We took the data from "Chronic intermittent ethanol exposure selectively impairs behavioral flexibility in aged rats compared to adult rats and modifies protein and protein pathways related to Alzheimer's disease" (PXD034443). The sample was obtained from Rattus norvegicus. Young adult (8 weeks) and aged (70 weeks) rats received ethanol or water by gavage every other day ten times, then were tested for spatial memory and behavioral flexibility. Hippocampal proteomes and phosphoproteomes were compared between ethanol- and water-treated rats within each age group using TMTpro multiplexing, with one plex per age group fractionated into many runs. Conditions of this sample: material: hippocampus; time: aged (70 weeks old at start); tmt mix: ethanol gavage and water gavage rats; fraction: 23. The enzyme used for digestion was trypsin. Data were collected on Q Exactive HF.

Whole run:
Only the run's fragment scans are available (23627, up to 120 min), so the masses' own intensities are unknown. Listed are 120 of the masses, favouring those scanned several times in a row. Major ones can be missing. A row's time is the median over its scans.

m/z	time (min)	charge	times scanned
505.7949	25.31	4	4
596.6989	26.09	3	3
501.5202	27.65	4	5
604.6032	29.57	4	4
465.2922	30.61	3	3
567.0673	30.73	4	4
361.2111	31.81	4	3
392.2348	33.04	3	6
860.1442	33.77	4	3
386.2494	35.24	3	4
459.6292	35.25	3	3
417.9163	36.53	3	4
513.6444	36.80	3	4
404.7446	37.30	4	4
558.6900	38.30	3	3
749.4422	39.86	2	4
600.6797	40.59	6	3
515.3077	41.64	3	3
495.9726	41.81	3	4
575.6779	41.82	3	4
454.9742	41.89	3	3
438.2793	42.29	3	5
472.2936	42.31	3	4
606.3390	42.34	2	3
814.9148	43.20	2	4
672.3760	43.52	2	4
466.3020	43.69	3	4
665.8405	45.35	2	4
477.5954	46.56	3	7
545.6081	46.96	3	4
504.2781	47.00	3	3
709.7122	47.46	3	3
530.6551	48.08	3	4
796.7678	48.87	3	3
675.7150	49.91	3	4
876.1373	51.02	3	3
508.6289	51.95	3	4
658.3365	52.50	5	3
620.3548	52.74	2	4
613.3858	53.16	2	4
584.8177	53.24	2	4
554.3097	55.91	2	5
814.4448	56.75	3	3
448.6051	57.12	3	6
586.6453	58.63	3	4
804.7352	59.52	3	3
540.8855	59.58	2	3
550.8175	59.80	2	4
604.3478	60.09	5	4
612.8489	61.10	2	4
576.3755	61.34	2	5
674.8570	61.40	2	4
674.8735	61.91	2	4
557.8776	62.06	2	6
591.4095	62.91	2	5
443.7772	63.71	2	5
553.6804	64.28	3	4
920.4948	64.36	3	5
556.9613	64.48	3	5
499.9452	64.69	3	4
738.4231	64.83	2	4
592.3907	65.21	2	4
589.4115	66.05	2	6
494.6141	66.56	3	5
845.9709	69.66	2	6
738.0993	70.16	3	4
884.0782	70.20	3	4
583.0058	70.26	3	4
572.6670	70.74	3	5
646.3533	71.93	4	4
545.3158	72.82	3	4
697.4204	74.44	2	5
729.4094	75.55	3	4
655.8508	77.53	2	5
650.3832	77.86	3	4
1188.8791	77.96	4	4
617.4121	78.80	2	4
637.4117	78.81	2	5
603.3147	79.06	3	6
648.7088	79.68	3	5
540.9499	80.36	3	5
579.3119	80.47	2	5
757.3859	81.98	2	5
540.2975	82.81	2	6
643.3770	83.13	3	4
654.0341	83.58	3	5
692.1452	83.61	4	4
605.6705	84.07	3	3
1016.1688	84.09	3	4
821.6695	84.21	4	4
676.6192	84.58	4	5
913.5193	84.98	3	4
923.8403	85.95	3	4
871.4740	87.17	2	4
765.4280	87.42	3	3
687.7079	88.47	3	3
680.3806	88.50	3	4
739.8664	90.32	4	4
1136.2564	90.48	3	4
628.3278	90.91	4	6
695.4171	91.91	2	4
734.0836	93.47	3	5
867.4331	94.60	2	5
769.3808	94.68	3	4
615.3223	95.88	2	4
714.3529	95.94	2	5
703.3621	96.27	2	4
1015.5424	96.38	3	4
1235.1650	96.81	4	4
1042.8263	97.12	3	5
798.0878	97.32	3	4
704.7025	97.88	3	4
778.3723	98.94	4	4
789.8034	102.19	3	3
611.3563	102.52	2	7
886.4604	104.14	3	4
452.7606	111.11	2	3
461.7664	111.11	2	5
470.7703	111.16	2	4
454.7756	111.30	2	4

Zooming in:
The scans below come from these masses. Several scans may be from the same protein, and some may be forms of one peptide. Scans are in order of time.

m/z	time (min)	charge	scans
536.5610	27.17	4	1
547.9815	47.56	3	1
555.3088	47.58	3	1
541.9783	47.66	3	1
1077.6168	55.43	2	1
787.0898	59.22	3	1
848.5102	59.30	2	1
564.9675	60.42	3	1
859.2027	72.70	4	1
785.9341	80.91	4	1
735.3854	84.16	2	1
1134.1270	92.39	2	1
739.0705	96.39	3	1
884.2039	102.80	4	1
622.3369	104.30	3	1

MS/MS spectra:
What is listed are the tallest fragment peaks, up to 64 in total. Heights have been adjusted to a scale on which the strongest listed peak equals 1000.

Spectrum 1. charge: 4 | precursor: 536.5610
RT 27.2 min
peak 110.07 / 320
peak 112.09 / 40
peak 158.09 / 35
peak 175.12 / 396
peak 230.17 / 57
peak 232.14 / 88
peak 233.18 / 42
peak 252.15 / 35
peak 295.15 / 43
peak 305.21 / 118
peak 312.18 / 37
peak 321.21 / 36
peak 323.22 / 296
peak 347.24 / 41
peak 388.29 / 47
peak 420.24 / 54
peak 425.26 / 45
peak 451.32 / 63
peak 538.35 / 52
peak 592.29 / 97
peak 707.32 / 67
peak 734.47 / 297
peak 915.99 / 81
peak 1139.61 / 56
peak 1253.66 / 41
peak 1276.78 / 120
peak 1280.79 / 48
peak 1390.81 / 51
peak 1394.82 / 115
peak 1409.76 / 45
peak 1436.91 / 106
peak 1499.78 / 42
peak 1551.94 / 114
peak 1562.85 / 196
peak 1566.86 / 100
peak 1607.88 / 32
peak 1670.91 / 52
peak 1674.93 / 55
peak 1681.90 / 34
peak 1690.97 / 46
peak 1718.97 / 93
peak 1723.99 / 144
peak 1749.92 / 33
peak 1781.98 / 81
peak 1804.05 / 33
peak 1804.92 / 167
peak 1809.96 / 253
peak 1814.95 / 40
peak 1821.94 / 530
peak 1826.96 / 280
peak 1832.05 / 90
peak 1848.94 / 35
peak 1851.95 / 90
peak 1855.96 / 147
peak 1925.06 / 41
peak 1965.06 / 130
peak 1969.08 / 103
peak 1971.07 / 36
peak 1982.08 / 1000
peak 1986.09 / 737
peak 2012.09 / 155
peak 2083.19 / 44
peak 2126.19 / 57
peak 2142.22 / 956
Possible sequences:
  (tmtpro)-DGDDK(tmtpro)NRPVIIHR - 99%
Source protein: threonine--tRNA ligase (Tars3, A0A8I6AAW1)
Peak assignments: 110.07 -> imm. H; 112.09 -> imm. R-17; 158.09 -> y1-17; 175.12 -> y1; 295.15 -> y2-17; 305.21 -> cleaved tag; 312.18 -> y2; 420.24 -> b1; 425.26 -> y3; 538.35 -> y4; 592.29 -> b3; 707.32 -> b4; 734.47 -> y6; 1139.61 -> b5; 1253.66 -> b6; 1409.76 -> b7; 1436.91 -> y9; 1551.94 -> y10; 1690.97 -> a10; 1718.97 -> b10; 1723.99 -> y12; 1804.05 -> a11; 1832.05 -> b11

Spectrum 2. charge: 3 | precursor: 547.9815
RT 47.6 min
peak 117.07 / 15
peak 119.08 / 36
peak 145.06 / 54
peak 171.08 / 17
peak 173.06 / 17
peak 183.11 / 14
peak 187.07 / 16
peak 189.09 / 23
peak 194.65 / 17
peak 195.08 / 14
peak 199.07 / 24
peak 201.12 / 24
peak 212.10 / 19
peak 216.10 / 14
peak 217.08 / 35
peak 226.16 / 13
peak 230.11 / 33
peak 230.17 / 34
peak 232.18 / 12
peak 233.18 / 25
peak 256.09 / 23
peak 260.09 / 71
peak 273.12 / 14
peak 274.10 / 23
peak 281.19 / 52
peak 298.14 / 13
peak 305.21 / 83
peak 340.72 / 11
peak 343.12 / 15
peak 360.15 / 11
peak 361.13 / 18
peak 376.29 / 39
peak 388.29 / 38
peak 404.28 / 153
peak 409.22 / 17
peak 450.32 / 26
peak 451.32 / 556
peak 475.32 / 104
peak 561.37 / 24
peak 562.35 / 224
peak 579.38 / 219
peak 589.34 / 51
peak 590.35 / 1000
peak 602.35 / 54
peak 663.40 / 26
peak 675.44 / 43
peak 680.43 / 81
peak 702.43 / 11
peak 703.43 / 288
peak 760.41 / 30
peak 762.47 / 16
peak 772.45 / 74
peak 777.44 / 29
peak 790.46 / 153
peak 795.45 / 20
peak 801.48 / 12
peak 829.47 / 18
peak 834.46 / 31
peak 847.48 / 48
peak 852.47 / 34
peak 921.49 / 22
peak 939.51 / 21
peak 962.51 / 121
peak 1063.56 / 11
Possible sequences:
  (tmtpro)-VADISGDTQK(tmtpro) - 99%
Source protein: Staphylococcal nuclease domain-containing protein 1 (Snd1, Q66X93)
Peak assignments: 117.07 -> SG-28 internal; 145.06 -> SG internal; 173.06 -> GD internal; 183.11 -> IS-18 internal; 187.07 -> AD internal; 189.09 -> DT-28 internal; 199.07 -> DT-18 internal; 201.12 -> IS internal; 212.10 -> TQ-18 internal; 217.08 -> DT internal; 226.16 -> y1^2; 230.11 -> TQ internal; 256.09 -> GDT-18 internal; 260.09 -> SGD internal; 274.10 -> GDT internal; 305.21 -> cleaved tag; 340.72 -> y3^2; 361.13 -> SGDT internal; 376.29 -> a1; 404.28 -> b1; 451.32 -> y1; 475.32 -> b2; 562.35 -> a3; 579.38 -> y2; 590.35 -> b3; 663.40 -> y3-17; 675.44 -> a4; 680.43 -> y3; 703.43 -> b4; 762.47 -> a5; 772.45 -> b5-18; 777.44 -> y4-18; 790.46 -> b5; 795.45 -> y4; 829.47 -> b6-18; 834.46 -> y5-18; 847.48 -> b6; 852.47 -> y5; 921.49 -> y6-18; 939.51 -> y6; 962.51 -> b7; 1063.56 -> b8

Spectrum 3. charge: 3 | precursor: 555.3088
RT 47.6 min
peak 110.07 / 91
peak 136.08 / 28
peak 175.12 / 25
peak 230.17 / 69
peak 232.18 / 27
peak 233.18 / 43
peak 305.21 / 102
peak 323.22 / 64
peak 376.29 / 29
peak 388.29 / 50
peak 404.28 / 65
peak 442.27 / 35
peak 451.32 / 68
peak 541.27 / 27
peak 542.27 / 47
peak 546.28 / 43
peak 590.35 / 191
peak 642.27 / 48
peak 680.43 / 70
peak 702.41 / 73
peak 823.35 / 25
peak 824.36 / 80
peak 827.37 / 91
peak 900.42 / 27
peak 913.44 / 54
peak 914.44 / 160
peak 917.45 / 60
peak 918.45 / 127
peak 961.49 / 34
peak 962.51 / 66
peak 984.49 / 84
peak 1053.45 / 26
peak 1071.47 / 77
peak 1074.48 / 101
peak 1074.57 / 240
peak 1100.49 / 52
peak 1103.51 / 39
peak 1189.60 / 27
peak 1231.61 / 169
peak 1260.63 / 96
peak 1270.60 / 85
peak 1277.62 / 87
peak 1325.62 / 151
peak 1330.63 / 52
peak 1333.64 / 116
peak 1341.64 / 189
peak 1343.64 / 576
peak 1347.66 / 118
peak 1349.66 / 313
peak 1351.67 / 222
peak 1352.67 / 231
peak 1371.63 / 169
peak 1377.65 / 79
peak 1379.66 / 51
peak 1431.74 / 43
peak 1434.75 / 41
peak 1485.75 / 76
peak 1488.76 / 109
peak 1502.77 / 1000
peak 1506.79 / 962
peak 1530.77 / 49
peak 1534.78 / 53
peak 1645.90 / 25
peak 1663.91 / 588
Possible sequences:
  (tmtpro)-VADISGDTQK(tmtpro) + a sodium ion in place of a proton (+21.982 Da) (site open) - 40%
  other - 60%
Source protein: Staphylococcal nuclease domain-containing protein 1 (Snd1, Q66X93), if the peptide is right
Peak assignments: 305.21 -> cleaved tag; 376.29 -> a1; 404.28 -> b1; 451.32 -> y1; 590.35 -> b3; 680.43 -> y3; 961.49 -> y6; 984.49 -> b7; 1074.57 -> y7; 1189.60 -> y8; 1260.63 -> y9; 1663.91 -> p

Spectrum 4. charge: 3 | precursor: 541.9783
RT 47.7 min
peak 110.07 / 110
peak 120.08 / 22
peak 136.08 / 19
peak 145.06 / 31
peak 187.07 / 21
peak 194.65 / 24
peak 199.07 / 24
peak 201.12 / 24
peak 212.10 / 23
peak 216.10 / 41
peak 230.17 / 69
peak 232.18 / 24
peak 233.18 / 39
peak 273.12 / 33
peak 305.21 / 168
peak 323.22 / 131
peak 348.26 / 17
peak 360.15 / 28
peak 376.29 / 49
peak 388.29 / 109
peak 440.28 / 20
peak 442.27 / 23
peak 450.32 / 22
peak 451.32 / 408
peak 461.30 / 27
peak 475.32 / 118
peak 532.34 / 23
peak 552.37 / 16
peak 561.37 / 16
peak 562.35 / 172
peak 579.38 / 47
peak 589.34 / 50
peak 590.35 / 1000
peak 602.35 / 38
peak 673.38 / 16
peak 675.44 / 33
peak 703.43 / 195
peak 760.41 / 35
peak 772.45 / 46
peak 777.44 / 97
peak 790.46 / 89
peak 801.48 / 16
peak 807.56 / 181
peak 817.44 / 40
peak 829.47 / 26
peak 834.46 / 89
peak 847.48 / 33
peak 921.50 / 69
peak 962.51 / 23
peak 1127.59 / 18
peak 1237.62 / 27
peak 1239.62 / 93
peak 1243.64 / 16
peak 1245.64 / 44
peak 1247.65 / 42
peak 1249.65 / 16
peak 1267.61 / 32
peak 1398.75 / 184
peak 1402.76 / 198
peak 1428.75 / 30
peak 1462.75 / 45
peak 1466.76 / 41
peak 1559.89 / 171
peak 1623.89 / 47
Against scan 2, the neutral mass is about 18.01 Da lighter. The peaks in common include scan 2's b2, b3, b4, b5, b6, b7, y1 and y2. Shifted by that mass: scan 2's y4 to 777.44, y5 to 834.46, y6 to 921.50.
Possible sequences:
  (tmtpro)-VADISGDT(-h2o)QK(tmtpro) - 85%
  other - 15%
Source protein: Staphylococcal nuclease domain-containing protein 1 (Snd1, Q66X93)
Peak assignments: 145.06 -> SG internal; 187.07 -> AD internal; 199.07 -> DT(-h2o) internal; 201.12 -> IS internal; 212.10 -> T(-h2o)Q internal; 305.21 -> cleaved tag; 376.29 -> a1; 451.32 -> y1; 475.32 -> b2; 562.35 -> a3; 579.38 -> y2; 590.35 -> b3; 675.44 -> a4; 703.43 -> b4; 760.41 -> y4-17; 772.45 -> b5-18; 777.44 -> y4; 790.46 -> b5; 817.44 -> y5-17; 829.47 -> b6-18; 834.46 -> y5; 847.48 -> b6; 921.50 -> y6; 962.51 -> b7

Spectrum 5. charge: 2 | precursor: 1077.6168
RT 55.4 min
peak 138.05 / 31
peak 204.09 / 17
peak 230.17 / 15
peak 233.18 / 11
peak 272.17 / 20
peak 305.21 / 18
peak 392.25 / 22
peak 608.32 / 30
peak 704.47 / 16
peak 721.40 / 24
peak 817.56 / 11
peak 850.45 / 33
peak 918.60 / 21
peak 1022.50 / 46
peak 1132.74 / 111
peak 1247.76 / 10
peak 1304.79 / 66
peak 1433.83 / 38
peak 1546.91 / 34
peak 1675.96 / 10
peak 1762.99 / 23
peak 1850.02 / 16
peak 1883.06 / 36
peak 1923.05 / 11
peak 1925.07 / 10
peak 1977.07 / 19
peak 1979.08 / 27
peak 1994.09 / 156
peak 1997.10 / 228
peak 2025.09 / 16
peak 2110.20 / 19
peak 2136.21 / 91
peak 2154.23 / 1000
Possible sequences:
  (tmtpro)-SSELEGDTITLK(tmtpro)PR - 99%
Source protein: Serine/threonine-protein kinase MARK2 (Mark2, O08679)
Peak assignments: 272.17 -> y2; 305.21 -> cleaved tag; 392.25 -> b1; 608.32 -> b3; 704.47 -> y3; 721.40 -> b4; 817.56 -> y4; 850.45 -> b5; 918.60 -> y5; 1022.50 -> b7; 1132.74 -> y7; 1247.76 -> y8; 1304.79 -> y9; 1433.83 -> y10; 1546.91 -> y11; 1675.96 -> y12; 1762.99 -> y13; 1883.06 -> b12; 2154.23 -> p

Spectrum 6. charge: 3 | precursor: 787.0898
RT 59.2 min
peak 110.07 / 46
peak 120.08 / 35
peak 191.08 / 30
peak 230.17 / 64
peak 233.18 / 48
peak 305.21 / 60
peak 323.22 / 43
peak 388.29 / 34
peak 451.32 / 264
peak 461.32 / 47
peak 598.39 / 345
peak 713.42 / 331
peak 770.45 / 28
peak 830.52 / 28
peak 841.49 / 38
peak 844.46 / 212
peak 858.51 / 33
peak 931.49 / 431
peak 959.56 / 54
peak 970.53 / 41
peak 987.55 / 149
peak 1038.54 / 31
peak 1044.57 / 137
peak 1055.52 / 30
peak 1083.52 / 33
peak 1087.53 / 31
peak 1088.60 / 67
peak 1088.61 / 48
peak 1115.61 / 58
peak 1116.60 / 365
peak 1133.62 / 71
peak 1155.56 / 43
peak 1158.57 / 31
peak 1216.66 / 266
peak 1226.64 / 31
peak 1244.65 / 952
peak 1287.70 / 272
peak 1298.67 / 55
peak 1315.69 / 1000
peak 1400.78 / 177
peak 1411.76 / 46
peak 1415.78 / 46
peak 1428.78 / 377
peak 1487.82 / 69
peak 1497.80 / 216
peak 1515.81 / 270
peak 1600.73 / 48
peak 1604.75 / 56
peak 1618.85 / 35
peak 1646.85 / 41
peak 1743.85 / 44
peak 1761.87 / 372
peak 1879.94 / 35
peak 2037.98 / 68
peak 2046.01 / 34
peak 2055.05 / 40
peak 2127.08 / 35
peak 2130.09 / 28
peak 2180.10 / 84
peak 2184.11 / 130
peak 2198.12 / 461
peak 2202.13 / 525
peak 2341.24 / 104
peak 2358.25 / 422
Possible sequences:
  (tmtpro)-RPTQAEEQALSMDFK(tmtpro) - 99%
Source protein: Transmembrane ascorbate-dependent reductase CYB561 (Cyb561, A0ABK0LW04)
Peak assignments: 120.08 -> imm. F; 305.21 -> cleaved tag; 451.32 -> y1; 461.32 -> b1; 598.39 -> y2; 713.42 -> y3; 770.45 -> b4-17; 830.52 -> a5; 841.49 -> b5-17; 844.46 -> y4; 858.51 -> b5; 931.49 -> y5; 959.56 -> a6; 970.53 -> b6-17; 987.55 -> b6; 1044.57 -> y6; 1088.60 -> a7; 1115.61 -> y7; 1116.60 -> b7; 1216.66 -> a8; 1226.64 -> b8-18; 1244.65 -> b8; 1287.70 -> a9; 1298.67 -> b9-17; 1315.69 -> b9; 1400.78 -> a10; 1411.76 -> b10-17; 1428.78 -> b10; 1487.82 -> a11; 1497.80 -> b11-18; 1515.81 -> b11; 1618.85 -> a12; 1646.85 -> b12; 1743.85 -> b13-18; 1761.87 -> b13

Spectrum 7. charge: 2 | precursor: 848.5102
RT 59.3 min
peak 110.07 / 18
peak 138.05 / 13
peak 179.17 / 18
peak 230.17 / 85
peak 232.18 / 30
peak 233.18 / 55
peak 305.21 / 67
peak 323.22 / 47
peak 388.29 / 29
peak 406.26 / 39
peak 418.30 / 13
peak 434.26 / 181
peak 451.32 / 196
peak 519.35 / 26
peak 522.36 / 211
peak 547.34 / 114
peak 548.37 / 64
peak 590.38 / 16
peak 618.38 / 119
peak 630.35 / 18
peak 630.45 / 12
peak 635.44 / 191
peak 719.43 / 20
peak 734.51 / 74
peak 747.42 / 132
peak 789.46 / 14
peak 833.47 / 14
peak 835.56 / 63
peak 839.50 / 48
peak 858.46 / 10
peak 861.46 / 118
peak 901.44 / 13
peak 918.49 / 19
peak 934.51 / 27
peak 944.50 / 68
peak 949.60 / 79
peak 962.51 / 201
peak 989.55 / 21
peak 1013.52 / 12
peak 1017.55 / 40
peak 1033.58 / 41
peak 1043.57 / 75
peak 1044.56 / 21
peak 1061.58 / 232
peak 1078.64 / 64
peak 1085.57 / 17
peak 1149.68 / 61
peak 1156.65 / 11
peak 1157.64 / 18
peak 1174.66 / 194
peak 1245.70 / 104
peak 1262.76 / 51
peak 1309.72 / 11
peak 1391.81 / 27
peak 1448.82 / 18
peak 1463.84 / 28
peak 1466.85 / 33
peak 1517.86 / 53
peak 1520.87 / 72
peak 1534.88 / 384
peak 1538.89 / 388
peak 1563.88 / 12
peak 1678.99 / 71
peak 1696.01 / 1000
Possible sequences:
  (tmtpro)-ELAENTVIAK(tmtpro) - 99%
Source protein: threonine--tRNA ligase (Tars3, A0A8I6AAW1)
Peak assignments: 305.21 -> cleaved tag; 406.26 -> a1; 434.26 -> b1; 451.32 -> y1; 519.35 -> a2; 522.36 -> y2; 547.34 -> b2; 590.38 -> a3; 618.38 -> b3; 635.44 -> y3; 719.43 -> a4; 734.51 -> y4; 747.42 -> b4; 833.47 -> a5; 835.56 -> y5; 839.50 -> p-18^2; 861.46 -> b5; 934.51 -> a6; 944.50 -> b6-18; 949.60 -> y6; 962.51 -> b6; 1033.58 -> a7; 1043.57 -> b7-18; 1044.56 -> b7-17; 1061.58 -> b7; 1078.64 -> y7; 1149.68 -> y8; 1156.65 -> b8-18; 1157.64 -> b8-17; 1174.66 -> b8; 1245.70 -> b9; 1262.76 -> y9; 1696.01 -> p

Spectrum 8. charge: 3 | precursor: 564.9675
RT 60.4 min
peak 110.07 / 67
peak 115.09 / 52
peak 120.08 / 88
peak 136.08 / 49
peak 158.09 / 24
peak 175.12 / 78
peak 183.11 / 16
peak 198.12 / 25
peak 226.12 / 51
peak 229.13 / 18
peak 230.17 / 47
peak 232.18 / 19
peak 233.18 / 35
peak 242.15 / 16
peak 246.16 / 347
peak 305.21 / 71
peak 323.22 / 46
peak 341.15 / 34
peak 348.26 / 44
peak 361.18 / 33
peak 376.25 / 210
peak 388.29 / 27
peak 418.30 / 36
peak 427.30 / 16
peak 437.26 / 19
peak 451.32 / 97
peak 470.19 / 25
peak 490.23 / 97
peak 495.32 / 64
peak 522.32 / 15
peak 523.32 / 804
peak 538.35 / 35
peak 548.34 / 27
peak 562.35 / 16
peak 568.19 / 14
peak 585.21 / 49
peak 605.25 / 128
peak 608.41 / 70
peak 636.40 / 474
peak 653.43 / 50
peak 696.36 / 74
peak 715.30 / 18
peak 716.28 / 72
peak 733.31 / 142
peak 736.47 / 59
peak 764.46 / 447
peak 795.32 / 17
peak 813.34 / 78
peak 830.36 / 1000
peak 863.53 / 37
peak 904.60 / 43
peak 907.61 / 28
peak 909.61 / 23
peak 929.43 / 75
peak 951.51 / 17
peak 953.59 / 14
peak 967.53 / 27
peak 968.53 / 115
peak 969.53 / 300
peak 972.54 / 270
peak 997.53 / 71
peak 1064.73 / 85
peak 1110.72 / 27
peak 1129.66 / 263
Possible sequences:
  (tmtpro)-AFIQVPQDEDAR - 99%
Source protein: Staphylococcal nuclease domain-containing protein 1 (Snd1, Q66X93)
Peak assignments: 120.08 -> imm. F; 158.09 -> y1-17; 175.12 -> y1; 198.12 -> PQ-28 internal; 226.12 -> PQ internal; 229.13 -> y2-17; 242.15 -> IQ internal; 246.16 -> y2; 305.21 -> cleaved tag; 341.15 -> PQD internal; 348.26 -> a1; 361.18 -> y3; 376.25 -> b1; 470.19 -> PQDE internal; 490.23 -> y4; 495.32 -> a2; 523.32 -> b2; 585.21 -> PQDED internal; 605.25 -> y5; 608.41 -> a3; 636.40 -> b3; 715.30 -> y6-18; 716.28 -> y6-17; 733.31 -> y6; 736.47 -> a4; 764.46 -> b4; 813.34 -> y7-17; 830.36 -> y7; 863.53 -> b5; 929.43 -> y8

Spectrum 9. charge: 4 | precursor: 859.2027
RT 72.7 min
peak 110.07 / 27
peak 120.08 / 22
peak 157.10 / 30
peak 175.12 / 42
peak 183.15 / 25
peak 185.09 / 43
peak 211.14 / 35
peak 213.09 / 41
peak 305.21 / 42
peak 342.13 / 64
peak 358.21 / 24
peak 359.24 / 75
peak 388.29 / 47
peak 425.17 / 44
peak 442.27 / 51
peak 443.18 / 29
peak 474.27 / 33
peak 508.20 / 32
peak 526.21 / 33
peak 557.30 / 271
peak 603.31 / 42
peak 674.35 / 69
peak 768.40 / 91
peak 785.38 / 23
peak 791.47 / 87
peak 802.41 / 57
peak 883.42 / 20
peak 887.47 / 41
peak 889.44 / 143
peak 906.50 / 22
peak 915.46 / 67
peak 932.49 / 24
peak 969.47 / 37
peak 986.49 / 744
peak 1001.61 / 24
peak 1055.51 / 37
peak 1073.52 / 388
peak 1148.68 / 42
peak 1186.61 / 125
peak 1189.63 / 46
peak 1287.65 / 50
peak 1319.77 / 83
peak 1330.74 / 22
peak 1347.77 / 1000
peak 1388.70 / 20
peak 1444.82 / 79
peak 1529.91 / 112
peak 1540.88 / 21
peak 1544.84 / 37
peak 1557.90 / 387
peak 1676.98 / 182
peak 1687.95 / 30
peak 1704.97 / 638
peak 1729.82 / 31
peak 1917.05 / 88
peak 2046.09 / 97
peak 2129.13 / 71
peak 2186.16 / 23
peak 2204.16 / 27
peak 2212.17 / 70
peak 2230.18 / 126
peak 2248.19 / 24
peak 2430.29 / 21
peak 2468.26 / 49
Possible sequences:
  (tmtpro)-HDPNFK(tmtpro)PLFPDETTLSPSQAEDLAR - 99%
Source protein: Sushi domain containing 2 (Susd2, A0A0G2K0Q8)
Peak assignments: 110.07 -> imm. H; 120.08 -> imm. F; 157.10 -> SP-28 internal; 175.12 -> y1; 183.15 -> PL-28 internal; 185.09 -> SP internal; 211.14 -> PL internal; 213.09 -> DP internal; 305.21 -> cleaved tag; 342.13 -> PDE internal; 358.21 -> PLF internal; 359.24 -> y3; 442.27 -> b1; 443.18 -> PDET internal; 474.27 -> y4; 557.30 -> b2; 603.31 -> y5; 674.35 -> y6; 768.40 -> b4; 785.38 -> y7-17; 791.47 -> PNFK(tmtpro) internal; 802.41 -> y7; 887.47 -> a5; 889.44 -> y8; 915.46 -> b5; 969.47 -> y9-17; 986.49 -> y9; 1001.61 -> PNFK(tmtpro)PL internal; 1055.51 -> y10-18; 1073.52 -> y10; 1186.61 -> y11; 1287.65 -> y12; 1319.77 -> a6; 1330.74 -> b6-17; 1347.77 -> b6; 1388.70 -> y13; 1444.82 -> b7; 1529.91 -> a8; 1540.88 -> b8-17; 1557.90 -> b8; 1676.98 -> a9; 1687.95 -> b9-17; 1704.97 -> b9; 1729.82 -> y16; 1917.05 -> b11; 2046.09 -> b12; 2129.13 -> b13-18; 2230.18 -> b14-18; 2248.19 -> b14; 2430.29 -> b16-18

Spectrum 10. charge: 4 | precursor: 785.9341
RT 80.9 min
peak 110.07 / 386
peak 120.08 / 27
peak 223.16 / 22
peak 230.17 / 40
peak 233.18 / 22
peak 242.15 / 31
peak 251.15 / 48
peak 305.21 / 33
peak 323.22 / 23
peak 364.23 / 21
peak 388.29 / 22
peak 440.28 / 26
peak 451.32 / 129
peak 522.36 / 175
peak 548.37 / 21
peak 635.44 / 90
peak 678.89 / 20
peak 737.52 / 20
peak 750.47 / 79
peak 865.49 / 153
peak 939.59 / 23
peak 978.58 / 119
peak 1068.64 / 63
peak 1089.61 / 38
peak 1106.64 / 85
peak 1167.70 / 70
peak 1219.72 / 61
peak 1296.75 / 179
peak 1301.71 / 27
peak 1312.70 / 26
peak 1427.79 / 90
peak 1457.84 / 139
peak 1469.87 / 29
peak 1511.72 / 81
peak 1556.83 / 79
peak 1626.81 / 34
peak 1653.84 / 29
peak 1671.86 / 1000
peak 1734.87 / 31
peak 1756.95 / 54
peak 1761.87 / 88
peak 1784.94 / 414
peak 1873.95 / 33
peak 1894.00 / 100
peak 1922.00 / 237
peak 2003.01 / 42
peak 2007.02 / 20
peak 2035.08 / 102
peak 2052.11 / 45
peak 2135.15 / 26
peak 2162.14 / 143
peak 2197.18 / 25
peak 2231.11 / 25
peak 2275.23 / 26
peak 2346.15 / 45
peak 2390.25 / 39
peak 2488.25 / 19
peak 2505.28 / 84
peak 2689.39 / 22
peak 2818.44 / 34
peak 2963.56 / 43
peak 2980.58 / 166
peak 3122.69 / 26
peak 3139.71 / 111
Possible sequences:
  (tmtpro)-K(tmtpro)AMEVEMEDLHLQIDDIAK(tmtpro) - 99%
Source protein: Unconventional myosin-XVIIIa (Myo18a, D3ZFD0)
Peak assignments: 110.07 -> imm. H; 223.16 -> LH-28 internal; 242.15 -> LQ internal; 251.15 -> LH internal; 305.21 -> cleaved tag; 364.23 -> LHL internal; 451.32 -> y1; 522.36 -> y2; 635.44 -> y3; 678.89 -> y9^2; 737.52 -> b1; 750.47 -> y4; 865.49 -> y5; 939.59 -> b3; 978.58 -> y6; 1068.64 -> b4; 1089.61 -> y7-17; 1106.64 -> y7; 1167.70 -> b5; 1219.72 -> y8; 1296.75 -> b6; 1427.79 -> b7; 1469.87 -> y10; 1556.83 -> b8; 1653.84 -> b9-18; 1671.86 -> b9; 1756.95 -> a10; 1784.94 -> b10; 1894.00 -> a11; 1922.00 -> b11; 2035.08 -> b12; 2488.25 -> b16-18

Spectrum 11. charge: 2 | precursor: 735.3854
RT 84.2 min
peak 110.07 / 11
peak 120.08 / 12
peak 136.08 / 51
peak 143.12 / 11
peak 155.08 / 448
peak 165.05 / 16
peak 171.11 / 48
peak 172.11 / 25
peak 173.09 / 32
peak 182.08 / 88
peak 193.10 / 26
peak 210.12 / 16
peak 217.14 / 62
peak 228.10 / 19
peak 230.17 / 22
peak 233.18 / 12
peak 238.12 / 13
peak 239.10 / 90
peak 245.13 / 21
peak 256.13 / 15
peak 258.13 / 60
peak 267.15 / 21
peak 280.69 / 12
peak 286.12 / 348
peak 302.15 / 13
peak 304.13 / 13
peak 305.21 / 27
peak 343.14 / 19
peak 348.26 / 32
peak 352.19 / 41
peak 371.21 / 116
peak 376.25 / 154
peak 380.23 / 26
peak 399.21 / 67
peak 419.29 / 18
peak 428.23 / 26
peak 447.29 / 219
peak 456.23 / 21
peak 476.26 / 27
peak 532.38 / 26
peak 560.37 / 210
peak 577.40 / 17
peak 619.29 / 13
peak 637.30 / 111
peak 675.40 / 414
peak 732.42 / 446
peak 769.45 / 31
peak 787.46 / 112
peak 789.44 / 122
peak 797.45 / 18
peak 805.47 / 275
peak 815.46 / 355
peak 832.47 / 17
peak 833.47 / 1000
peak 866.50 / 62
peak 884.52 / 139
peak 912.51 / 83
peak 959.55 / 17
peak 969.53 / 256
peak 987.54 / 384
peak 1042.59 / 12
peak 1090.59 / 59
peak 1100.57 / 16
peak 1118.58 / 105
Possible sequences:
  (tmtpro)-AALDGTPGMIGY - 99%
Source protein: Dihydropteridine reductase (Qdpr, P11348)
Peak assignments: 136.08 -> imm. Y; 143.12 -> IG-28 internal; 155.08 -> PG internal; 171.11 -> IG internal; 182.08 -> y1; 217.14 -> MI-28 internal; 238.12 -> GTP-18 internal; 239.10 -> y2; 245.13 -> MI internal; 256.13 -> GTP internal; 286.12 -> PGM internal; 302.15 -> GMI internal; 305.21 -> cleaved tag; 348.26 -> a1; 352.19 -> y3; 376.25 -> b1; 399.21 -> PGMI internal; 419.29 -> a2; 447.29 -> b2; 456.23 -> PGMIG internal; 532.38 -> a3; 560.37 -> b3; 637.30 -> y6; 675.40 -> b4; 732.42 -> b5; 805.47 -> a6; 815.46 -> b6-18; 833.47 -> b6; 912.51 -> b7-18; 959.55 -> a8; 969.53 -> b8-18; 987.54 -> b8; 1090.59 -> a9; 1100.57 -> b9-18; 1118.58 -> b9

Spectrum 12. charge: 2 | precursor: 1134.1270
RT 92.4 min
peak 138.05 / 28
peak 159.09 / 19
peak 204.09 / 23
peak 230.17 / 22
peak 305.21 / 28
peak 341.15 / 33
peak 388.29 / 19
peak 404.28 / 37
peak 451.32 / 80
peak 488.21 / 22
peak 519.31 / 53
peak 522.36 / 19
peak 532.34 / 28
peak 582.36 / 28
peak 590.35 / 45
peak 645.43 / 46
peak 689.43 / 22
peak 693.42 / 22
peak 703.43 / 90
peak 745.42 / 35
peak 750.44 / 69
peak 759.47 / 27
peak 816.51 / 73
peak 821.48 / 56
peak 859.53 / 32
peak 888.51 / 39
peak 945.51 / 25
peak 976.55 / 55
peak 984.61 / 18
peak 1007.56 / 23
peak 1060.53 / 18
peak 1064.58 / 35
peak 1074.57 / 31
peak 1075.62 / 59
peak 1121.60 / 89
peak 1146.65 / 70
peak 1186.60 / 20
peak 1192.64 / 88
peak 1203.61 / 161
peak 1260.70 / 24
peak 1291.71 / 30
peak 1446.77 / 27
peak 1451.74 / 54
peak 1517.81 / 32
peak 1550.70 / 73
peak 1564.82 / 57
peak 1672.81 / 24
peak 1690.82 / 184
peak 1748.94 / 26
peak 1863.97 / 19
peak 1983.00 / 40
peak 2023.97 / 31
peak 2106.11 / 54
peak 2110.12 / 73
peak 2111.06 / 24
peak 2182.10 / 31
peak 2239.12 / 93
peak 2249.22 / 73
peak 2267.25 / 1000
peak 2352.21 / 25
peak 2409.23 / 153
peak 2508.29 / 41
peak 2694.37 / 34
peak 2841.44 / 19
Possible sequences:
  (tmtpro)-VDAILC(cam)VAGGWAGGNAK(tmtpro) - 99%
Source protein: Dihydropteridine reductase (Qdpr, P11348)
Peak assignments: 159.09 -> imm. W; 305.21 -> cleaved tag; 404.28 -> b1; 451.32 -> y1; 519.31 -> b2; 522.36 -> y2; 590.35 -> b3; 693.42 -> y4; 703.43 -> b4; 750.44 -> y5; 816.51 -> b5; 821.48 -> y6; 976.55 -> b6; 1007.56 -> y7; 1064.58 -> y8; 1075.62 -> b7; 1121.60 -> y9; 1146.65 -> b8; 1192.64 -> y10; 1260.70 -> b10; 1291.71 -> y11; 1446.77 -> b11; 1451.74 -> y12; 1517.81 -> b12; 1564.82 -> y13; 1748.94 -> y15; 1863.97 -> y16; 2267.25 -> p

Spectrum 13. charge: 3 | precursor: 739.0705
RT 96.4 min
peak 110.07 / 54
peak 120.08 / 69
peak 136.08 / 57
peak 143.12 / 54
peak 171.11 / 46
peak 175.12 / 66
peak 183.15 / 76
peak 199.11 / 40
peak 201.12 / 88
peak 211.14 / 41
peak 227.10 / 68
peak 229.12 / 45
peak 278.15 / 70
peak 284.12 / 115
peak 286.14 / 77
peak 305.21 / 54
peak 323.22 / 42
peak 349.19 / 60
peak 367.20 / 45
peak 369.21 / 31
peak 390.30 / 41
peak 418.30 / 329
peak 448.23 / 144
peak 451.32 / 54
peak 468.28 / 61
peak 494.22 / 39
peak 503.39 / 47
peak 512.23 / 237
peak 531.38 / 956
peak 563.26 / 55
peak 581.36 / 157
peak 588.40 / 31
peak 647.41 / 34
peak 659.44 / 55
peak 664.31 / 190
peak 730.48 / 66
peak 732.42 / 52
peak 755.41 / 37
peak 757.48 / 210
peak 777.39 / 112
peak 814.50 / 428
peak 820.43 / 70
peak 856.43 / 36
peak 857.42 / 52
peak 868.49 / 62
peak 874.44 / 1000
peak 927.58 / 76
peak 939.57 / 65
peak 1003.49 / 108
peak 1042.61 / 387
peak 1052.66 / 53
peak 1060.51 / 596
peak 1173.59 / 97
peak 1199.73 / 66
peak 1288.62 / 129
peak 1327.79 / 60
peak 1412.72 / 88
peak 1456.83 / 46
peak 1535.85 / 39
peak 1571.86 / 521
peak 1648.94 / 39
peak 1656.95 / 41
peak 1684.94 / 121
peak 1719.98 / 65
Possible sequences:
  (tmtpro)-LIPEGIDIGEPLTDC(cam)LR - 99%
Source protein: E3 ubiquitin-protein ligase HERC2 (Herc2, A0A0G2JUC9)
Peak assignments: 143.12 -> GI-28 internal; 171.11 -> GI internal; 175.12 -> y1; 183.15 -> IP-28 internal; 199.11 -> PE-28 internal; 201.12 -> ID-28 internal; 211.14 -> IP internal; 227.10 -> PE internal; 229.12 -> ID internal; 284.12 -> PEG internal; 286.14 -> GID internal; 305.21 -> cleaved tag; 390.30 -> a1; 418.30 -> b1; 448.23 -> y3; 503.39 -> a2; 512.23 -> PEGID internal; 531.38 -> b2; 563.26 -> y4; 664.31 -> y5; 757.48 -> b4; 777.39 -> y6; 814.50 -> b5; 856.43 -> y7-18; 857.42 -> y7-17; 874.44 -> y7; 927.58 -> b6; 1003.49 -> y8; 1042.61 -> b7; 1060.51 -> y9; 1173.59 -> y10; 1288.62 -> y11

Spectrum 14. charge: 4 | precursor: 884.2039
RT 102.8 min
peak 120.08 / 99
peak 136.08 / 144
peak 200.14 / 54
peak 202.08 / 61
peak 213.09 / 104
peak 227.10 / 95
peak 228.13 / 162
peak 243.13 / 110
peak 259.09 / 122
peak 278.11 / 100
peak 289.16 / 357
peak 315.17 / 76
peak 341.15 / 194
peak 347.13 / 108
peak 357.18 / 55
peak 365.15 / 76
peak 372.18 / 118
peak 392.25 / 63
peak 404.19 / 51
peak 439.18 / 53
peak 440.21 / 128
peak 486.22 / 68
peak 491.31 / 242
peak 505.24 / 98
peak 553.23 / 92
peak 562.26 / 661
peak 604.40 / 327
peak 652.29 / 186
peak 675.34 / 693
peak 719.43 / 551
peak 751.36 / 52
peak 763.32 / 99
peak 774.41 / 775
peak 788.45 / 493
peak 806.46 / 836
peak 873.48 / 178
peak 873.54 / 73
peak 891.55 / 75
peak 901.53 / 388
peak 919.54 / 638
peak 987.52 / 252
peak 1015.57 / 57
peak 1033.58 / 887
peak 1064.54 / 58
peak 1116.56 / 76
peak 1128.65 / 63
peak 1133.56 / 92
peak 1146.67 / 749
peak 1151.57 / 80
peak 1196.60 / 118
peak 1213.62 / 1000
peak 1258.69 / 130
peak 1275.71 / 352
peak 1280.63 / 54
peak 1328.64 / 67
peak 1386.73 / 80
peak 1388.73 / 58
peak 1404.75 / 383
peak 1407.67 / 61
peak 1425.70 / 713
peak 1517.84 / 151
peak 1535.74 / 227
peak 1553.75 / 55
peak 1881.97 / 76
Possible sequences:
  (tmtpro)-SVLDSLNLEEIYNSVQPDPENVVLGTDGGR - 99%
Source protein: SEC23-interacting protein (Sec23ip, A6IA18)
Peak assignments: 136.08 -> imm. Y; 200.14 -> LN-28 internal; 202.08 -> NS internal; 213.09 -> PD internal; 227.10 -> PE internal; 228.13 -> LN internal; 243.13 -> LE internal; 259.09 -> EE internal; 278.11 -> YN internal; 289.16 -> y3; 315.17 -> SLN internal; 341.15 -> QPD internal; 347.13 -> YNS-18 internal; 357.18 -> NLE internal; 365.15 -> YNS internal; 372.18 -> LEE internal; 392.25 -> b1; 404.19 -> y4; 439.18 -> PDPE internal; 440.21 -> VQPD internal; 486.22 -> NLEE internal; 491.31 -> b2; 505.24 -> y5; 553.23 -> PDPEN internal; 562.26 -> y6; 604.40 -> b3; 652.29 -> PDPENV internal; 675.34 -> y7; 719.43 -> b4; 774.41 -> y8; 788.45 -> b5-18; 806.46 -> b5; 873.48 -> y9; 891.55 -> a6; 901.53 -> b6-18; 919.54 -> b6; 987.52 -> y10; 1015.57 -> b7-18; 1033.58 -> b7; 1116.56 -> y11; 1128.65 -> b8-18; 1146.67 -> b8; 1196.60 -> y12-17; 1213.62 -> y12; 1258.69 -> b9-17; 1275.71 -> b9; 1328.64 -> y13; 1386.73 -> b10-18; 1404.75 -> b10; 1407.67 -> y14-18; 1425.70 -> y14; 1517.84 -> b11; 1535.74 -> y15-18; 1553.75 -> y15; 1881.97 -> b14

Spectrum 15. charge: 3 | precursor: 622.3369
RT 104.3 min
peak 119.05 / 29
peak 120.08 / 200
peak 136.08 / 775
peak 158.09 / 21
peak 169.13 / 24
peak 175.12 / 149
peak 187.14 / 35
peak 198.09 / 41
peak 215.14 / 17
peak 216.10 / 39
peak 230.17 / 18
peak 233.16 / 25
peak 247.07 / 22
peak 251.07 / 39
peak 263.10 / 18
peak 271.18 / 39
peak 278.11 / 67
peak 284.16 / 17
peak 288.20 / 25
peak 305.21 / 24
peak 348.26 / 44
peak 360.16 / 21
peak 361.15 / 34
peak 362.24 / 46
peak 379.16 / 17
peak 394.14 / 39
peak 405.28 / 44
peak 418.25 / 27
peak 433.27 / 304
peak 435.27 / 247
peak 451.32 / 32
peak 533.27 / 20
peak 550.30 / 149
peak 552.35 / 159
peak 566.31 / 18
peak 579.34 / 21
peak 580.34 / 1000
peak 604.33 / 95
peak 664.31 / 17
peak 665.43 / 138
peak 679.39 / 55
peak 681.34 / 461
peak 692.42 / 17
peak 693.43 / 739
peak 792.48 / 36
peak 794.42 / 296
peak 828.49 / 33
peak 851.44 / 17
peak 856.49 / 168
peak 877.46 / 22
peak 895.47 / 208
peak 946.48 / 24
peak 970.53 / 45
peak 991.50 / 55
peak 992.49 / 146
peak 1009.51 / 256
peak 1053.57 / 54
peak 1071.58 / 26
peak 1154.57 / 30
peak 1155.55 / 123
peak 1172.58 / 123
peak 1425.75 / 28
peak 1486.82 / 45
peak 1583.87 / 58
Possible sequences:
  (tmtpro)-GAFIYNTLMDFIR - 99%
Source protein: threonine--tRNA ligase (Tars3, A0A8I6AAW1)
Peak assignments: 120.08 -> imm. F; 136.08 -> imm. Y; 158.09 -> y1-17; 175.12 -> y1; 187.14 -> TL-28 internal; 198.09 -> NT-18 internal; 215.14 -> TL internal; 216.10 -> NT internal; 247.07 -> MD internal; 263.10 -> DF internal; 271.18 -> y2-17; 278.11 -> YN internal; 288.20 -> y2; 305.21 -> cleaved tag; 360.16 -> LMD internal; 361.15 -> YNT-18 internal; 362.24 -> b1; 379.16 -> YNT internal; 394.14 -> MDF internal; 405.28 -> a2; 418.25 -> y3-17; 433.27 -> b2; 435.27 -> y3; 533.27 -> y4-17; 550.30 -> y4; 552.35 -> a3; 580.34 -> b3; 664.31 -> y5-17; 665.43 -> a4; 681.34 -> y5; 693.43 -> b4; 794.42 -> y6; 828.49 -> a5; 856.49 -> b5; 877.46 -> y7-18; 895.47 -> y7; 970.53 -> b6; 991.50 -> y8-18; 992.49 -> y8-17; 1009.51 -> y8; 1053.57 -> b7-18; 1071.58 -> b7; 1154.57 -> y9-18; 1155.55 -> y9-17; 1172.58 -> y9

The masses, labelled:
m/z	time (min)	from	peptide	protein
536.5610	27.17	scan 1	(tmtpro)-DGDDK(tmtpro)NRPVIIHR	Tars3
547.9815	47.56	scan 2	(tmtpro)-VADISGDTQK(tmtpro)	Snd1
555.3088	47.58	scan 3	(tmtpro)-VADISGDTQK(tmtpro) and a sodium ion in place of a proton (+21.982 Da), position not fixed by the fragments (only a guess)	Snd1, if the peptide is right
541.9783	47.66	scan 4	(tmtpro)-VADISGDT(-h2o)QK(tmtpro)	Snd1
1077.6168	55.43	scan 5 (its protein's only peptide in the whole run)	(tmtpro)-SSELEGDTITLK(tmtpro)PR	Mark2 (rests on one peptide)
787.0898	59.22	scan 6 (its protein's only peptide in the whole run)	(tmtpro)-RPTQAEEQALSMDFK(tmtpro)	Cyb561 (rests on one peptide)
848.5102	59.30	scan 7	(tmtpro)-ELAENTVIAK(tmtpro)	Tars3
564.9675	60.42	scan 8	(tmtpro)-AFIQVPQDEDAR	Snd1
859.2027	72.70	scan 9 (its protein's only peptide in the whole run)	(tmtpro)-HDPNFK(tmtpro)PLFPDETTLSPSQAEDLAR	Susd2 (rests on one peptide)
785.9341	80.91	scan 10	(tmtpro)-K(tmtpro)AMEVEMEDLHLQIDDIAK(tmtpro)	Myo18a
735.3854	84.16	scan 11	(tmtpro)-AALDGTPGMIGY	Qdpr
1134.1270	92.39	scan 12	(tmtpro)-VDAILC(cam)VAGGWAGGNAK(tmtpro)	Qdpr
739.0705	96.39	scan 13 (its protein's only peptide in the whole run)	(tmtpro)-LIPEGIDIGEPLTDC(cam)LR	Herc2 (rests on one peptide)
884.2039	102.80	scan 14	(tmtpro)-SVLDSLNLEEIYNSVQPDPENVVLGTDGGR	Sec23ip
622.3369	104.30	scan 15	(tmtpro)-GAFIYNTLMDFIR	Tars3

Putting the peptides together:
- Scans 1, 7 and 15: 3 peptides of threonine--tRNA ligase (Tars3, A0A8I6AAW1). These scans cover residues 179-188, 416-428 and 646-658 of its 790 residues.
- Scans 2, 4 and 8: 2 peptides of Staphylococcal nuclease domain-containing protein 1 (Snd1, Q66X93). These scans cover residues 503-512 and 798-809 of its 909 residues. Scan 3 may belong here too.
- Scans 11 and 12: 2 peptides of Dihydropteridine reductase (Qdpr, P11348). These scans cover residues 77-93 and 136-147 of its 241 residues.